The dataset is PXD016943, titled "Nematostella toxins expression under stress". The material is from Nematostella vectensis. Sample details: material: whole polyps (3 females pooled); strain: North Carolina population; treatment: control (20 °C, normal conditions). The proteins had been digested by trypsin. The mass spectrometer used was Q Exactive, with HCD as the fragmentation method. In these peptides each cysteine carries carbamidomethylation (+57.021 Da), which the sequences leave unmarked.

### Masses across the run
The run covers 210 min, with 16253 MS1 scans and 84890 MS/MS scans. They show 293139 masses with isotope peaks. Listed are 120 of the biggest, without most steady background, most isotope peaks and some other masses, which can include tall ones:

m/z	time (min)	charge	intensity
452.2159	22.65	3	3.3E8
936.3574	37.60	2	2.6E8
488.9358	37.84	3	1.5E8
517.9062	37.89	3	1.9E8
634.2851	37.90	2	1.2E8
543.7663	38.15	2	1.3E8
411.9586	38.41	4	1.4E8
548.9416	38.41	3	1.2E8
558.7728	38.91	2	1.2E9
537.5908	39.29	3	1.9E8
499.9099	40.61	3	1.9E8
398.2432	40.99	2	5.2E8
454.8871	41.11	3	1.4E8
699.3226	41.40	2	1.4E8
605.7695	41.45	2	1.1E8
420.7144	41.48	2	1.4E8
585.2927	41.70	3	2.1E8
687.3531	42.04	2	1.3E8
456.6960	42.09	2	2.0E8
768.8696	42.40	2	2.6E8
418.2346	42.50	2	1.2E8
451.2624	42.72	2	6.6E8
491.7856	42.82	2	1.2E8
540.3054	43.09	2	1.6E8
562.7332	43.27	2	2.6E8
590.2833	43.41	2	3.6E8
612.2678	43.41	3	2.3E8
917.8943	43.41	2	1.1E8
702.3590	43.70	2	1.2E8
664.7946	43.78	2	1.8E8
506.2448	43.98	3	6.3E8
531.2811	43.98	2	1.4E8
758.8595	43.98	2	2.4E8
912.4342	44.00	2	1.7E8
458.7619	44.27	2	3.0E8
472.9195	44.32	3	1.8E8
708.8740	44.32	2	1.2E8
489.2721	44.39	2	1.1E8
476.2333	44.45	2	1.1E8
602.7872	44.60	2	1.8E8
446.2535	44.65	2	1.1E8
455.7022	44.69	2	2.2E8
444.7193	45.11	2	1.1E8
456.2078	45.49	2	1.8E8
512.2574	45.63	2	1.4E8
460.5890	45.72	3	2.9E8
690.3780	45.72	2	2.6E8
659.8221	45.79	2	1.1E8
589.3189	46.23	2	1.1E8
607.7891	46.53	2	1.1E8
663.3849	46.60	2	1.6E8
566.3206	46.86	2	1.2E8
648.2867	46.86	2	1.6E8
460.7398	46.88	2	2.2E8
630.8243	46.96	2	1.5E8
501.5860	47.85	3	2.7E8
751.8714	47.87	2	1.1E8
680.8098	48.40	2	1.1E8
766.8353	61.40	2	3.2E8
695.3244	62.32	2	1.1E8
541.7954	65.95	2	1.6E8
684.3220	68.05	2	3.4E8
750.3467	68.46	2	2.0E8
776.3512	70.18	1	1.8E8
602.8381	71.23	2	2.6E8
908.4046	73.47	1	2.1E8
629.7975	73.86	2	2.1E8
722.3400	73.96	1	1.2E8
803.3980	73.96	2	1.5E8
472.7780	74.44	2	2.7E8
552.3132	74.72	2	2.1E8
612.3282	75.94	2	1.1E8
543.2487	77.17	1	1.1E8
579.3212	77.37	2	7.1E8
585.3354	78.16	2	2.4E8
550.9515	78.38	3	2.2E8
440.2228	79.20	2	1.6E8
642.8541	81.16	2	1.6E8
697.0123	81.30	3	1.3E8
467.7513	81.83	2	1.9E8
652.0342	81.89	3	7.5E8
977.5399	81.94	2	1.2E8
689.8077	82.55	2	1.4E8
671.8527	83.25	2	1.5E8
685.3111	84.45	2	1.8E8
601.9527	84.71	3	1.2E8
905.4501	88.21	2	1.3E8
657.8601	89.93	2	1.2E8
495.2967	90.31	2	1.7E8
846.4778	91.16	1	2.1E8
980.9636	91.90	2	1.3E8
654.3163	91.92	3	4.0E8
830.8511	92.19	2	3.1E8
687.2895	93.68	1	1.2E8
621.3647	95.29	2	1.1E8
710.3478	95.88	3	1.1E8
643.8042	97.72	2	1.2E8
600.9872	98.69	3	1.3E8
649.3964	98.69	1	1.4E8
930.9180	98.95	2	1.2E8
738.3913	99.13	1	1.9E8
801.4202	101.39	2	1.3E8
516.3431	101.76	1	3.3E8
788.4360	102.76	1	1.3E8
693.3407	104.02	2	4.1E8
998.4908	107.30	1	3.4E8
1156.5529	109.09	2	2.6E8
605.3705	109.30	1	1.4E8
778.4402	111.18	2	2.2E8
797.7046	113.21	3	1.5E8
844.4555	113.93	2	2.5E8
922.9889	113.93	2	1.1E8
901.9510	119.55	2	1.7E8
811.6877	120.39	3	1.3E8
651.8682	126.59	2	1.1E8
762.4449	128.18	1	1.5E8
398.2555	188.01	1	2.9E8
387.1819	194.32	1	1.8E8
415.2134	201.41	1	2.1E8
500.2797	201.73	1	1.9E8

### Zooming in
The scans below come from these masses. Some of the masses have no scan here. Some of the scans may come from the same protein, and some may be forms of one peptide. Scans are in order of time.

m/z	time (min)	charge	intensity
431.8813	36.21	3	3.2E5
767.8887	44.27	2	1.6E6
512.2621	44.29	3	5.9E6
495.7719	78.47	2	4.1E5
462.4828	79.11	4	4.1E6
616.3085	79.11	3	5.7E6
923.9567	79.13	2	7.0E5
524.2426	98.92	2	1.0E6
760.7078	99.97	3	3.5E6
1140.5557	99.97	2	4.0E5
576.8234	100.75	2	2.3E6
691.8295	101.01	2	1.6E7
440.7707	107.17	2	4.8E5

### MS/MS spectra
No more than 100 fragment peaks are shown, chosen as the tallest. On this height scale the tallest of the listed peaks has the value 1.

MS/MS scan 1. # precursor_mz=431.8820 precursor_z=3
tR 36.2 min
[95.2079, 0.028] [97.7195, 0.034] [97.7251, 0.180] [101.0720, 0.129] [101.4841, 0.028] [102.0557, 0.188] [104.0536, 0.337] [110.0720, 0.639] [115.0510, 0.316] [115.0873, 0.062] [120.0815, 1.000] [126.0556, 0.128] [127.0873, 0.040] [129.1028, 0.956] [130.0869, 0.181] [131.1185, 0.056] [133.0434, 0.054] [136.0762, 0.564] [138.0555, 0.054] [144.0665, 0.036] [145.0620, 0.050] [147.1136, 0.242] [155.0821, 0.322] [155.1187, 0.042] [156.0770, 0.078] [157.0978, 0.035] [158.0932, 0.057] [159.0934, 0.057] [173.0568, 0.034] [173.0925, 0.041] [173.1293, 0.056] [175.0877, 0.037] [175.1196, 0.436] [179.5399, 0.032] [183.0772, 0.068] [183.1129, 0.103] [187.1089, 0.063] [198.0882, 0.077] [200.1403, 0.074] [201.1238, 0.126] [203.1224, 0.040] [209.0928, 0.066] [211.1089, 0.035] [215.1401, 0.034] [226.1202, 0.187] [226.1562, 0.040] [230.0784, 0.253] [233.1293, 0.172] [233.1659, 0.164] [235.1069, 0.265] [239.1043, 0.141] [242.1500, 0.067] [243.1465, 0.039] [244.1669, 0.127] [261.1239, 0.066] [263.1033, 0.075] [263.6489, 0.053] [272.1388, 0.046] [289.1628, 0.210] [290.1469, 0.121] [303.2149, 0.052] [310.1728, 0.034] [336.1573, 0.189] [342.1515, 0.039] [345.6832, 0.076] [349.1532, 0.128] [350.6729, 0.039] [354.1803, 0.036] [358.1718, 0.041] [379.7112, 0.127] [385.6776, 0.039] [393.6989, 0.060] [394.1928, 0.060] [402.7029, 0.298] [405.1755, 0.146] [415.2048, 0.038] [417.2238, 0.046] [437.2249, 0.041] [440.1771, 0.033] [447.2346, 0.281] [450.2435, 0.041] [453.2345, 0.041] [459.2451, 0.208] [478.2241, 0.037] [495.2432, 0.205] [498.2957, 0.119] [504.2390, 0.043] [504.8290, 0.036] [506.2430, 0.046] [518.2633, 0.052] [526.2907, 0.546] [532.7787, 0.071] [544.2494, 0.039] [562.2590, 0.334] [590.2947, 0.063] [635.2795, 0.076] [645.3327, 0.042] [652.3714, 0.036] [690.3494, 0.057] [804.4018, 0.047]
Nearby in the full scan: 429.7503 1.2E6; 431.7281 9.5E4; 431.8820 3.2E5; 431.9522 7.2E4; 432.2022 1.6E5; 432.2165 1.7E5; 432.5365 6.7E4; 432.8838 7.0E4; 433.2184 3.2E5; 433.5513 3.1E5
Identified fragments:
115.05,b2
120.08,F immonium
158.09,y1-NH3
175.12,y1
230.08,b3
272.14,y3-NH3
289.16,y3
345.68,y7^2+
358.17,b7-NH3^2+
393.70,y8-H2O^2+
394.19,y8-NH3^2+
402.70,y8^2+
447.23,y5
450.24,y9-H2O^2+
459.25,y9^2+
532.78,y10^2+
544.25,y6-H2O
562.26,y6
590.29,y11^2+
690.35,y7
804.40,y8
What it could be:
- GGDFINKDGTGGR	0.99
From: Peptidyl-prolyl cis-trans isomerase (NEMVEDRAFT_v1g215109, A7SNV4)

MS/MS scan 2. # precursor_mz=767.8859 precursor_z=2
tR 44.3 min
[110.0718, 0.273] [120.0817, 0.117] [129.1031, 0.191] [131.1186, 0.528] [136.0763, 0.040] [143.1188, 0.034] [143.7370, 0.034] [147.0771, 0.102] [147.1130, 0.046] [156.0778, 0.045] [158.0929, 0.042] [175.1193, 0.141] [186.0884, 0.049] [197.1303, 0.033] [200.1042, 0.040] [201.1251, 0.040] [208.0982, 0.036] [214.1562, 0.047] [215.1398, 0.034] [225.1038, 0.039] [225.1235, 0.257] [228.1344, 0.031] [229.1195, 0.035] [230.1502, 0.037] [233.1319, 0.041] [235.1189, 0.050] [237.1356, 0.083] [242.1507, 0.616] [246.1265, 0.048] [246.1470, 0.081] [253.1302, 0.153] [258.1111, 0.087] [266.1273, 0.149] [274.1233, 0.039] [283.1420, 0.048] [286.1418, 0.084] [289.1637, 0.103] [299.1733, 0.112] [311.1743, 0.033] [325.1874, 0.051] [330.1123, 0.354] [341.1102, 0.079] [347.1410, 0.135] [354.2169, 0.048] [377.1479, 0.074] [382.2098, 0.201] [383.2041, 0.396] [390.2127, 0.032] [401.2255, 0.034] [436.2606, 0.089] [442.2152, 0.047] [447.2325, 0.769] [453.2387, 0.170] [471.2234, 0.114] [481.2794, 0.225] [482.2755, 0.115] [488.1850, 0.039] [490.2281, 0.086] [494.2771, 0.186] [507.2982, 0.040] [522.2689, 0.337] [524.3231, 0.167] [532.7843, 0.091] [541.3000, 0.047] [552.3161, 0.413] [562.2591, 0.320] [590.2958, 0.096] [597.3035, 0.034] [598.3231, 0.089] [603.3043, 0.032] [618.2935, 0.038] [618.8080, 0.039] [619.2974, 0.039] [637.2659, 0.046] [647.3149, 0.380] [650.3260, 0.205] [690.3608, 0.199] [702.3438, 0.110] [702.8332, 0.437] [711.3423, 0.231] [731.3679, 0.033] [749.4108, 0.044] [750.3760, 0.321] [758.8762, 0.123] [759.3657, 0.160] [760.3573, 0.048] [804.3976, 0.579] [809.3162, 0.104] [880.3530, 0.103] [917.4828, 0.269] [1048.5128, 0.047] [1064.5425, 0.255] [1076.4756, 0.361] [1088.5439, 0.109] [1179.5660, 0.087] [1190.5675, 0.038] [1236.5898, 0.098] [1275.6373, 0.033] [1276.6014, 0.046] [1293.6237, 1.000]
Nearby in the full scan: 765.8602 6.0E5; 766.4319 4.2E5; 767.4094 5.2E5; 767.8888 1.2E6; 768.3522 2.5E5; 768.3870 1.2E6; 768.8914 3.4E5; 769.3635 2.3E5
Relative to scan 1, this peptide measures about 241.13 Da heavier. Shared peaks include scan 1's y1, y3, y5, y6, y7, y8, y10^2+ and y11^2+. Shifted by that mass: that scan's b3 to 471.22 (b5 here).
Identified fragments:
120.08,F immonium
158.09,y1-NH3
175.12,y1
186.09,internal-QG
214.16,a2
225.12,b2-NH3
228.13,internal-IN
242.15,b2
289.16,y3
299.17,b3
377.15,internal-GGDF
390.21,y4
447.23,y5
471.22,b5
490.23,internal-DFIN
532.78,y10^2+
562.26,y6
590.30,y11^2+
618.29,b6
618.81,y12^2+
647.31,y13^2+
690.36,y7
702.34,y14-H2O^2+
702.83,y14-NH3^2+
711.34,y14^2+
731.37,b7
758.88,parent-H2O^2+
759.37,parent-NH3^2+
804.40,y8
917.48,y9
1064.54,y10
1088.54,b10
1179.57,y11
1236.59,y12
1276.60,y13-NH3
1293.62,y13
What it could be:
- IQGGDFINKDGTGGR	0.99
From: Peptidyl-prolyl cis-trans isomerase (NEMVEDRAFT_v1g215109, A7SNV4)

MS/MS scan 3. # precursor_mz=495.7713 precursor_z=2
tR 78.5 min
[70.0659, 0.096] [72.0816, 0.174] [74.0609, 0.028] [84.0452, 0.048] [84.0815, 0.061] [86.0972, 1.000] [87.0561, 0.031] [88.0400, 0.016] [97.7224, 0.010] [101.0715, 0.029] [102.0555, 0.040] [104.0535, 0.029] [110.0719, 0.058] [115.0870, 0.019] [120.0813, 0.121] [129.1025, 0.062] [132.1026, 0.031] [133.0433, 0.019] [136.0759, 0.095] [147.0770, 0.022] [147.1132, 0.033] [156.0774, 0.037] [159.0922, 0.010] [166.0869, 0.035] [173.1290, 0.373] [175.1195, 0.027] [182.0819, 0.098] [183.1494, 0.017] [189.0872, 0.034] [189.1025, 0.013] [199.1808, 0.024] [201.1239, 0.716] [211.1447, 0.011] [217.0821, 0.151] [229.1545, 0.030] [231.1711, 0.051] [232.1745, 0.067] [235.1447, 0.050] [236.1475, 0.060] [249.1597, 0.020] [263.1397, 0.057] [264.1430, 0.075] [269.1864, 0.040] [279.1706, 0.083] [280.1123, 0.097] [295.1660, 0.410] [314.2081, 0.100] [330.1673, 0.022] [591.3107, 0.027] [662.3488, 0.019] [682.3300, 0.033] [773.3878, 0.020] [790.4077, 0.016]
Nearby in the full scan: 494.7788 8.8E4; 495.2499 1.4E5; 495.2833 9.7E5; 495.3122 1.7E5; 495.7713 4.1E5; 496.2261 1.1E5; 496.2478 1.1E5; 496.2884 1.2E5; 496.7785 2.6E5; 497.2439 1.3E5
Identified fragments:
72.08,V immonium
84.05,Q-NH3 immonium
84.08,K-NH3 immonium
86.10,L/I immonium
88.04,D immonium
101.07,Q immonium
104.05,M immonium
129.10,y1-H2O
147.11,y1
173.13,a2
201.12,b2
662.35,y6
773.39,y7-NH3
790.41,y7
What it could be:
- SLQMDVLGK	0.85
- something unlisted	0.15
From: mRNA m(6)A methyltransferase (NEMVEDRAFT_v1g33607, A7RRI2)

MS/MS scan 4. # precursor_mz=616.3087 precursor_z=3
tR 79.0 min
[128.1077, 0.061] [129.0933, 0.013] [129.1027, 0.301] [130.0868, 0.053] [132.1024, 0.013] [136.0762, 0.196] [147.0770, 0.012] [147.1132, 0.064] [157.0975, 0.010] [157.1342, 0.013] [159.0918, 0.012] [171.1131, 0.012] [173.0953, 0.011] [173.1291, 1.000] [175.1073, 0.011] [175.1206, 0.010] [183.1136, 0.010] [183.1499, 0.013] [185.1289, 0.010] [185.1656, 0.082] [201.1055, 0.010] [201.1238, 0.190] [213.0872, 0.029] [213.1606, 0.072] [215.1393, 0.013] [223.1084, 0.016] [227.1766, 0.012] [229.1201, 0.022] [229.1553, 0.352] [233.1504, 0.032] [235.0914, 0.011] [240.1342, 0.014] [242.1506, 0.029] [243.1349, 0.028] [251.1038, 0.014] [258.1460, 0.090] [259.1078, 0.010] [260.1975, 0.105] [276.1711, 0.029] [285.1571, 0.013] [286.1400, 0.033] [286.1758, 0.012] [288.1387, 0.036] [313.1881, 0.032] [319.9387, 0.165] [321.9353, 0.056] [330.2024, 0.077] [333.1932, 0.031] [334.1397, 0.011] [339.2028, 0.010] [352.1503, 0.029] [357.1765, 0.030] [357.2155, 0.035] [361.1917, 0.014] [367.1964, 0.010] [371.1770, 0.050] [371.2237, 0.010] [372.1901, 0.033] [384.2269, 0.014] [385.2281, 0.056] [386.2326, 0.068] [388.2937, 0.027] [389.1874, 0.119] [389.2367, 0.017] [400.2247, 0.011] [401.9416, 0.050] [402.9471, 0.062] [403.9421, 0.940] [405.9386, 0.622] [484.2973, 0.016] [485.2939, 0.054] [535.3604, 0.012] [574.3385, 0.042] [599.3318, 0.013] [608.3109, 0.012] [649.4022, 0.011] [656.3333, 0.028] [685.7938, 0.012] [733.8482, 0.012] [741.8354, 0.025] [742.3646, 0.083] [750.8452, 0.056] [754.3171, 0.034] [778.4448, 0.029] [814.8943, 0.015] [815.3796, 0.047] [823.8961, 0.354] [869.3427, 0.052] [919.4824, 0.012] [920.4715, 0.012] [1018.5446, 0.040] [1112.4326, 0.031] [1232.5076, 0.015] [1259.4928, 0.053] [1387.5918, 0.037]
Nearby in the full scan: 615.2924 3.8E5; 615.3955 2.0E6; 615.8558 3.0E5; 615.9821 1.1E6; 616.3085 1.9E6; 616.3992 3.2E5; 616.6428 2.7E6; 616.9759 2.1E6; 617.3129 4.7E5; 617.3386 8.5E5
Identified fragments:
129.10,y1-H2O
130.09,y1-NH3
136.08,Y immonium
147.11,y1
173.13,a2
183.11,b2-H2O
201.12,b2
260.20,y2
388.29,y3
535.36,y4
649.40,y5
656.33,y10^2+
733.85,y12-NH3^2+
742.36,y12^2+
778.44,y6
814.89,y13-H2O^2+
815.38,y13-NH3^2+
823.90,y13^2+
What it could be:
- SIYGDRFDDENFKLK	0.99
From: Peptidyl-prolyl cis-trans isomerase (NEMVEDRAFT_v1g215109, A7SNV4)

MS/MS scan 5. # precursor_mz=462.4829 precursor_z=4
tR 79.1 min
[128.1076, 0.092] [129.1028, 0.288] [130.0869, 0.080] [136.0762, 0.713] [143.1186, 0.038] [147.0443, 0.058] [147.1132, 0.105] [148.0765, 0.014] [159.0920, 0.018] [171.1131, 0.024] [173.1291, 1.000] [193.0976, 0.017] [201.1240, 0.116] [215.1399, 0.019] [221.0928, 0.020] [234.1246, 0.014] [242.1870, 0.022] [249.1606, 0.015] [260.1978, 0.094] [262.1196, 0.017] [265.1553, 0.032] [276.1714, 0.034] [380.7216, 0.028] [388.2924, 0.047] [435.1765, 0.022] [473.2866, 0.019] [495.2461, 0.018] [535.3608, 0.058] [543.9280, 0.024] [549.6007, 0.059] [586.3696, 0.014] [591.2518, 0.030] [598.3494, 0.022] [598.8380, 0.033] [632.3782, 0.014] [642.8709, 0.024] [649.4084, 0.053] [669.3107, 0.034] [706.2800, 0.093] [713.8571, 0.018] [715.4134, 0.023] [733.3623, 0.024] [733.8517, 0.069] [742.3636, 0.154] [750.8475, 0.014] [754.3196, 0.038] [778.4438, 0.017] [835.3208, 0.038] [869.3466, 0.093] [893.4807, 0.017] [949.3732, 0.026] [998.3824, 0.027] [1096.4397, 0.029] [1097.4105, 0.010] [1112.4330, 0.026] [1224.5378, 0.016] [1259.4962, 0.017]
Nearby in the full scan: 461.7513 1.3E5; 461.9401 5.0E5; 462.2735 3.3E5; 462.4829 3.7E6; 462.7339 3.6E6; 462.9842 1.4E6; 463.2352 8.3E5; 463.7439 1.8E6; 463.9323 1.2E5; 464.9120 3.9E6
The same neutral mass as scan 4, in a different charge state and at about the same time. The peaks in common include scan 4's b2, y1, y2, y3, y4, y5, y6 and y12^2+.
Identified fragments:
129.10,y1-H2O
130.09,y1-NH3
136.08,Y immonium
147.11,y1
173.13,a2
193.10,internal-YG-CO
201.12,b2
221.09,internal-YG
234.12,internal-NF-CO
242.19,y2-H2O
260.20,y2
262.12,internal-NF
276.17,internal-FK
380.72,y6-H2O^2+
388.29,y3
495.25,y12^3+
535.36,y4
549.60,y13^3+
632.38,y5-NH3
649.41,y5
713.86,y11^2+
733.36,y12-H2O^2+
733.85,y12-NH3^2+
742.36,y12^2+
778.44,y6
893.48,y7
What it could be:
- SIYGDRFDDENFKLK	0.99
From: Peptidyl-prolyl cis-trans isomerase (NEMVEDRAFT_v1g215109, A7SNV4)

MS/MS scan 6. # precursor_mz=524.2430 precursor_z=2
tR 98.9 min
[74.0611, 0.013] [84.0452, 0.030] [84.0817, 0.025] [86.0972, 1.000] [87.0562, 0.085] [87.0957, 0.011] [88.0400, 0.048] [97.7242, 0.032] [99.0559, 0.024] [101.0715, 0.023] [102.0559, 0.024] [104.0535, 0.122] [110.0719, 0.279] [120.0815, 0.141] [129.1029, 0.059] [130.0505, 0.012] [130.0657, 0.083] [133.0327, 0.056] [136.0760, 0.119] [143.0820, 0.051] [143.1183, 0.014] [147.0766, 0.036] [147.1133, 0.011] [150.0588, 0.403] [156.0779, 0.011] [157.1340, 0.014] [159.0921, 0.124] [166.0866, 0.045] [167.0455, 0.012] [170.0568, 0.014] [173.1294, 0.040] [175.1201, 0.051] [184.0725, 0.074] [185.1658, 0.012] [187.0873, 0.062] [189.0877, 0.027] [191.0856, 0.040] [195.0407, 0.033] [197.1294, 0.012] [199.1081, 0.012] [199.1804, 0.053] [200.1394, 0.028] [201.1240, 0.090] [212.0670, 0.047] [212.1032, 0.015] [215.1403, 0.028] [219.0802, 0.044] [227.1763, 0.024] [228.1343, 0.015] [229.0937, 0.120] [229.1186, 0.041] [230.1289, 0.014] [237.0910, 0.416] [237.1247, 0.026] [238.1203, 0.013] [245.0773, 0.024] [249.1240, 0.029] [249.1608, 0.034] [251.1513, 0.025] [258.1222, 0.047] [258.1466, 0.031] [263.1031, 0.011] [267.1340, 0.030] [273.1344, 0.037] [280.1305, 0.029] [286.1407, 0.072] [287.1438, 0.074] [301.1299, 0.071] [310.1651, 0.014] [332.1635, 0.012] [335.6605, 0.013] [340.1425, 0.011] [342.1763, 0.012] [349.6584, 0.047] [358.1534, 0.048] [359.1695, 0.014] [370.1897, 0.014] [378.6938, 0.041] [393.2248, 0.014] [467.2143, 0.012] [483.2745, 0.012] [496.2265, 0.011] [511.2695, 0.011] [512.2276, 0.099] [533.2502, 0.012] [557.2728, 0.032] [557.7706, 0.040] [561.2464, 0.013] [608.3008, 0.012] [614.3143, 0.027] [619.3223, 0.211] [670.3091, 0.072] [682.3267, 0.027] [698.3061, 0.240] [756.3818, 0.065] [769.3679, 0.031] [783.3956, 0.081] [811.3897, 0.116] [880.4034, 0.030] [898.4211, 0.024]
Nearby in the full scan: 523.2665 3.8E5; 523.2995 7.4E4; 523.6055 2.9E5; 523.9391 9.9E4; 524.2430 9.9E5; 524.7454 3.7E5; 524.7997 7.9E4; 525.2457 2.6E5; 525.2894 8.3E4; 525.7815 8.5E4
Identified fragments:
86.10,L/I immonium
104.05,M immonium
110.07,H immonium
136.08,Y immonium
150.06,y1
159.09,W immonium
173.13,internal-LS-CO
201.12,internal-LS
212.10,internal-GPG
219.08,y2-H2O
237.09,y2
273.13,a2
301.13,b2
332.16,y3-H2O
340.14,b3-H2O
349.66,b6^2+
358.15,b3
512.23,b5
670.31,a6
698.31,b6
783.40,a7
811.39,b7
898.42,b8
What it could be:
- HYGPGWLSM	0.98
From: Peptidyl-prolyl cis-trans isomerase (NEMVEDRAFT_v1g215109, A7SNV4)

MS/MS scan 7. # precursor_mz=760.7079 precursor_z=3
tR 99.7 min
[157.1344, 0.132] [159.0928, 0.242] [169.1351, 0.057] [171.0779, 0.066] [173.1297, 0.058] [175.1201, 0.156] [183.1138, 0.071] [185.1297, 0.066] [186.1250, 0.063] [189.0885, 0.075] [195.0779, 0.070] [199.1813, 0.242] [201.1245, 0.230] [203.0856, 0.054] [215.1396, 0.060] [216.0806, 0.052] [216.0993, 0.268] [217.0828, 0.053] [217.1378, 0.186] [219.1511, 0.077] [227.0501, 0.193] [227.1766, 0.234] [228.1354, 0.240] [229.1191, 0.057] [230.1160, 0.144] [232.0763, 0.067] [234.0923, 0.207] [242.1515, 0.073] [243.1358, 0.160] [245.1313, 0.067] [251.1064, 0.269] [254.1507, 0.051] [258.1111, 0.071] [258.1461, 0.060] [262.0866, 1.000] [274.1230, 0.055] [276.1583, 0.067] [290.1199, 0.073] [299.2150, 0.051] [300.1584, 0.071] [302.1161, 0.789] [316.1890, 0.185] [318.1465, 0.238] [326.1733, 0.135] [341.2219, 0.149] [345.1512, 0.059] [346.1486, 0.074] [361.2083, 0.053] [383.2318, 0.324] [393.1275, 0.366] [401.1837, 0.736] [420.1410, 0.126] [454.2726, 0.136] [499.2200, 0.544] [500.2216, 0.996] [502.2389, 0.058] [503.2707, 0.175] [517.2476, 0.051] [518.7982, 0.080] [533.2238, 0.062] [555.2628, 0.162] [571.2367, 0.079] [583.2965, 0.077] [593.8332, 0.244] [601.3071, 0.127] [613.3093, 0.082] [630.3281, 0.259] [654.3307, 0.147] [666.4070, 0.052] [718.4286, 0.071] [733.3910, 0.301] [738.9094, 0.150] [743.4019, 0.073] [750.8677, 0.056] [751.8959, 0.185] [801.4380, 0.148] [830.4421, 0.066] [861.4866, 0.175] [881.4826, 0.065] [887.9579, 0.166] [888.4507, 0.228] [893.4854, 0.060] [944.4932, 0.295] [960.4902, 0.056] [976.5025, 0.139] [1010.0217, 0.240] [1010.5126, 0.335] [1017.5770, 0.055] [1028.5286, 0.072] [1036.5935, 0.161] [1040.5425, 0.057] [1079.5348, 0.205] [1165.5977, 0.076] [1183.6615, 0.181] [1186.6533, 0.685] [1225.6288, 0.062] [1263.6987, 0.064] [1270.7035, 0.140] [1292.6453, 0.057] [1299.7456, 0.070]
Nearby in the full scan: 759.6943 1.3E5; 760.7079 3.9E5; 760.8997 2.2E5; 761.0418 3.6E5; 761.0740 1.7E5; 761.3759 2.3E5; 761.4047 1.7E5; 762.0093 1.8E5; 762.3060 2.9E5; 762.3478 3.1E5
Identified fragments:
234.09,a2
258.15,y2-H2O
262.09,b2
276.16,y2
326.17,internal-PLD
393.13,b3
593.83,y10^2+
733.39,y6
830.44,y15^2+
861.49,y7
887.96,y16^2+
944.49,y17^2+
976.50,y8
1010.02,y18^2+
1186.65,y10
1299.75,y11
What it could be:
- TCMIDDSGTLPLDKPFNVEK	0.99
From: Peptidyl-prolyl cis-trans isomerase (NEMVEDRAFT_v1g215109, A7SNV4)

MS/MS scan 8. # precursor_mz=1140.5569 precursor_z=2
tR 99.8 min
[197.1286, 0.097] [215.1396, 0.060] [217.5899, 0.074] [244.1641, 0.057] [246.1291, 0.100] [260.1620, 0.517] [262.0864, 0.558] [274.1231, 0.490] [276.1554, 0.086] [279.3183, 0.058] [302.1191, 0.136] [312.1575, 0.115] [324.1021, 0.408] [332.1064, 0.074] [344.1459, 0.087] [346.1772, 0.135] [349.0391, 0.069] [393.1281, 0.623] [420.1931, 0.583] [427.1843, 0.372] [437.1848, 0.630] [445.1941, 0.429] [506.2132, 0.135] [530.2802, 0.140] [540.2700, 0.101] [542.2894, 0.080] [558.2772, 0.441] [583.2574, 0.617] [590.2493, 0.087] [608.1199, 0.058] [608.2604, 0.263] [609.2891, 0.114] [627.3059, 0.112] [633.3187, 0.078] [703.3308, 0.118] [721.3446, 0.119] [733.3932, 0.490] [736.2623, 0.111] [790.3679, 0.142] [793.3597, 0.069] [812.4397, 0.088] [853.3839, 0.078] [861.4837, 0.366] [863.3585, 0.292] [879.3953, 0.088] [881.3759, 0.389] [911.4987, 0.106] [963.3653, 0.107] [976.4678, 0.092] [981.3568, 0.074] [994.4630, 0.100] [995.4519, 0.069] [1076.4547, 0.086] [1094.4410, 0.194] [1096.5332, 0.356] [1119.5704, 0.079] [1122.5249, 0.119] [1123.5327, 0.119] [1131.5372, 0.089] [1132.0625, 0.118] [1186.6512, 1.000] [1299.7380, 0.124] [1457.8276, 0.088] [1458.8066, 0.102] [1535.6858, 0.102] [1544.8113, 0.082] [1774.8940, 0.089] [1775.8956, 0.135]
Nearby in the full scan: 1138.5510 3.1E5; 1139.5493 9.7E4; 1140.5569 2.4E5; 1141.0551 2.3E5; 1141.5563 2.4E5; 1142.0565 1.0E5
The same neutral mass as scan 7, in a different charge state and at about the same time. Recurring here: that scan's b2, b3, y2, y6, y7, y10 and y11.
Identified fragments:
262.09,b2
276.16,y2
344.15,internal-IDD
393.13,b3
506.21,b4
733.39,y6
736.26,b6
861.48,y7
963.37,b9-H2O
981.36,b9
994.46,b18-NH3^2+
1076.45,b10-H2O
1094.44,b10
1131.54,parent-H2O^2+
1186.65,y10
1299.74,y11
1457.83,y13
1544.81,y14
1774.89,y16
1775.90,y16 isotope
What it could be:
- TCMIDDSGTLPLDKPFNVEK	0.99
From: Peptidyl-prolyl cis-trans isomerase (NEMVEDRAFT_v1g215109, A7SNV4)

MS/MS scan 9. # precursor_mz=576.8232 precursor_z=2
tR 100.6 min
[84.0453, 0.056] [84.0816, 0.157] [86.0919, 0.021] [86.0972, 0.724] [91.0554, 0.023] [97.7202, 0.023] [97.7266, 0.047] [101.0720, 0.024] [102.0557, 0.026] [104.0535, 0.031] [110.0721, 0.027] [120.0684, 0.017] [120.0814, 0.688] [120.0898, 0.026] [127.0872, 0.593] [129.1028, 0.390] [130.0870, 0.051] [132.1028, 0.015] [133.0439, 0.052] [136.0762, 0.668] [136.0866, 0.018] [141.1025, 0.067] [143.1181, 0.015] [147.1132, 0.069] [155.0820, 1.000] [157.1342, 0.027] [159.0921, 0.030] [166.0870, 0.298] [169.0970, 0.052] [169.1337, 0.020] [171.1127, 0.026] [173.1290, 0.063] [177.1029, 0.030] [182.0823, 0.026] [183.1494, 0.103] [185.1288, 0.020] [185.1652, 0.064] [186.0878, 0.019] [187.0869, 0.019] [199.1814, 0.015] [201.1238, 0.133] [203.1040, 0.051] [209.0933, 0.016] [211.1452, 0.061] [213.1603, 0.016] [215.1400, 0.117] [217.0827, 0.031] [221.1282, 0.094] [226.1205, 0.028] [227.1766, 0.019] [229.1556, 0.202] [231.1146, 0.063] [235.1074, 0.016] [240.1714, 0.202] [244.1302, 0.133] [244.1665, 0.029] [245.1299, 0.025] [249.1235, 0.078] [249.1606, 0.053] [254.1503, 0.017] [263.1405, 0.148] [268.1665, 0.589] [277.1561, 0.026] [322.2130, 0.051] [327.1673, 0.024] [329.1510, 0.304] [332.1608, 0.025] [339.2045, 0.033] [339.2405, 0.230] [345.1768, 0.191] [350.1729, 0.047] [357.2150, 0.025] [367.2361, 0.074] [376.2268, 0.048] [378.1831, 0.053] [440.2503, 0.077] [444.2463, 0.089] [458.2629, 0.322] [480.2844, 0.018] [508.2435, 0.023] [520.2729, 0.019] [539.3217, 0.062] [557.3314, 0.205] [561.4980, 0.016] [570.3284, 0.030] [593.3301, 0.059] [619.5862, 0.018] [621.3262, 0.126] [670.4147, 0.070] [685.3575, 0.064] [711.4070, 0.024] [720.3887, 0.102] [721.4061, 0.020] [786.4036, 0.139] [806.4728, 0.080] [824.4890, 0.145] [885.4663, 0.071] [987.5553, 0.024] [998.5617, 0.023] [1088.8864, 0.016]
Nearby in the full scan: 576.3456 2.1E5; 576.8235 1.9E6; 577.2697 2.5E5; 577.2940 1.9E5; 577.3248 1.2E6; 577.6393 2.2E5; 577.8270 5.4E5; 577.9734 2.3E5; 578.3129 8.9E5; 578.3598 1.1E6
Identified fragments:
84.08,K-NH3 immonium
86.10,L/I immonium
120.08,F immonium
127.09,a2
136.08,Y immonium
155.08,b2
166.09,y1
173.13,internal-VT-CO
183.15,internal-PL-CO
185.17,internal-LV-CO
201.12,internal-VT
211.15,internal-PL
213.16,internal-LV
217.08,internal-TD
240.17,a3
244.13,internal-DK
249.16,internal-IY-CO
268.17,b3
277.16,internal-IY
327.17,internal-TDK-H2O
329.15,y2
339.24,a4
345.18,internal-TDK
357.22,internal-DKI
367.24,b4
444.25,internal-VTDK
458.26,internal-TDKI
570.33,y4
685.36,y5
711.41,b7
786.40,y6
806.47,b8-H2O
824.49,b8
885.47,y7
987.56,b9
998.56,y8
What it could be:
- GPLVTDKIYF	0.99
From: Peptidyl-prolyl cis-trans isomerase (NEMVEDRAFT_v1g215109, A7SNV4)

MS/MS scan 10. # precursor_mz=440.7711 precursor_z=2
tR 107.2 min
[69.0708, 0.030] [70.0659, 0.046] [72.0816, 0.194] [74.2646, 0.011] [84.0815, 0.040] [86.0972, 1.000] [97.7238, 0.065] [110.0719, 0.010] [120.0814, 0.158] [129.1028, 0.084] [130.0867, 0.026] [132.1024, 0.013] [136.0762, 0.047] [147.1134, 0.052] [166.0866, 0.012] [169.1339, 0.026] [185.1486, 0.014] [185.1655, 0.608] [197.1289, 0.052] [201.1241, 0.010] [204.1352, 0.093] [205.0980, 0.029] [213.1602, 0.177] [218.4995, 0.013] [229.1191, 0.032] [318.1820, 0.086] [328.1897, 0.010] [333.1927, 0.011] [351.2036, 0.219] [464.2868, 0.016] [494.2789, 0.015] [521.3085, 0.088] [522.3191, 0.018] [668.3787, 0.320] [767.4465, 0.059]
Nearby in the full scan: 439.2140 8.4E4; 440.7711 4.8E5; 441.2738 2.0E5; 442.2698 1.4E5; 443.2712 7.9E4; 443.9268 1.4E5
Identified fragments:
72.08,V immonium
84.08,K-NH3 immonium
86.10,L/I immonium
120.08,F immonium
129.10,y1-H2O
130.09,y1-NH3
147.11,y1
185.17,a2
204.14,y2
205.10,internal-FG
213.16,b2
318.18,internal-FGI
333.19,y3-H2O
351.20,y3
464.29,y4
521.31,y5
668.38,y6
767.45,y7
What it could be:
- IVFGIFGK	0.99
From: Peptidyl-prolyl cis-trans isomerase (NEMVEDRAFT_v1g215109, A7SNV4)

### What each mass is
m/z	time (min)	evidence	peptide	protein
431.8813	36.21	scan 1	GGDFINKDGTGGR	Peptidyl-prolyl cis-trans isomerase (A7SNV4)
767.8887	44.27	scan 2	IQGGDFINKDGTGGR	Peptidyl-prolyl cis-trans isomerase (A7SNV4)
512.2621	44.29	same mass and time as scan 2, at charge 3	IQGGDFINKDGTGGR	Peptidyl-prolyl cis-trans isomerase (A7SNV4)
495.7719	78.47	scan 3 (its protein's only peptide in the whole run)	SLQMDVLGK	mRNA m(6)A methyltransferase (A7RRI2) (rests on one peptide)
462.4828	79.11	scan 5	SIYGDRFDDENFKLK	Peptidyl-prolyl cis-trans isomerase (A7SNV4)
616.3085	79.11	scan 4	SIYGDRFDDENFKLK	Peptidyl-prolyl cis-trans isomerase (A7SNV4)
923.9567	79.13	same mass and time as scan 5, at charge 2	SIYGDRFDDENFKLK	Peptidyl-prolyl cis-trans isomerase (A7SNV4)
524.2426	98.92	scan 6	HYGPGWLSM	Peptidyl-prolyl cis-trans isomerase (A7SNV4)
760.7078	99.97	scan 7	TCMIDDSGTLPLDKPFNVEK	Peptidyl-prolyl cis-trans isomerase (A7SNV4)
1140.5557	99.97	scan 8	TCMIDDSGTLPLDKPFNVEK	Peptidyl-prolyl cis-trans isomerase (A7SNV4)
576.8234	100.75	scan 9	GPLVTDKIYF	Peptidyl-prolyl cis-trans isomerase (A7SNV4)
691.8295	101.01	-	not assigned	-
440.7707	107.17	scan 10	IVFGIFGK	Peptidyl-prolyl cis-trans isomerase (A7SNV4)

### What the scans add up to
- Scans 1, 2, 4, 5, 6, 7, 8, 9 and 10: 7 peptides of Peptidyl-prolyl cis-trans isomerase (NEMVEDRAFT_v1g215109, A7SNV4). These scans cover residues 31-40, 52-59, 94-132 and 187-206 of its 207 residues.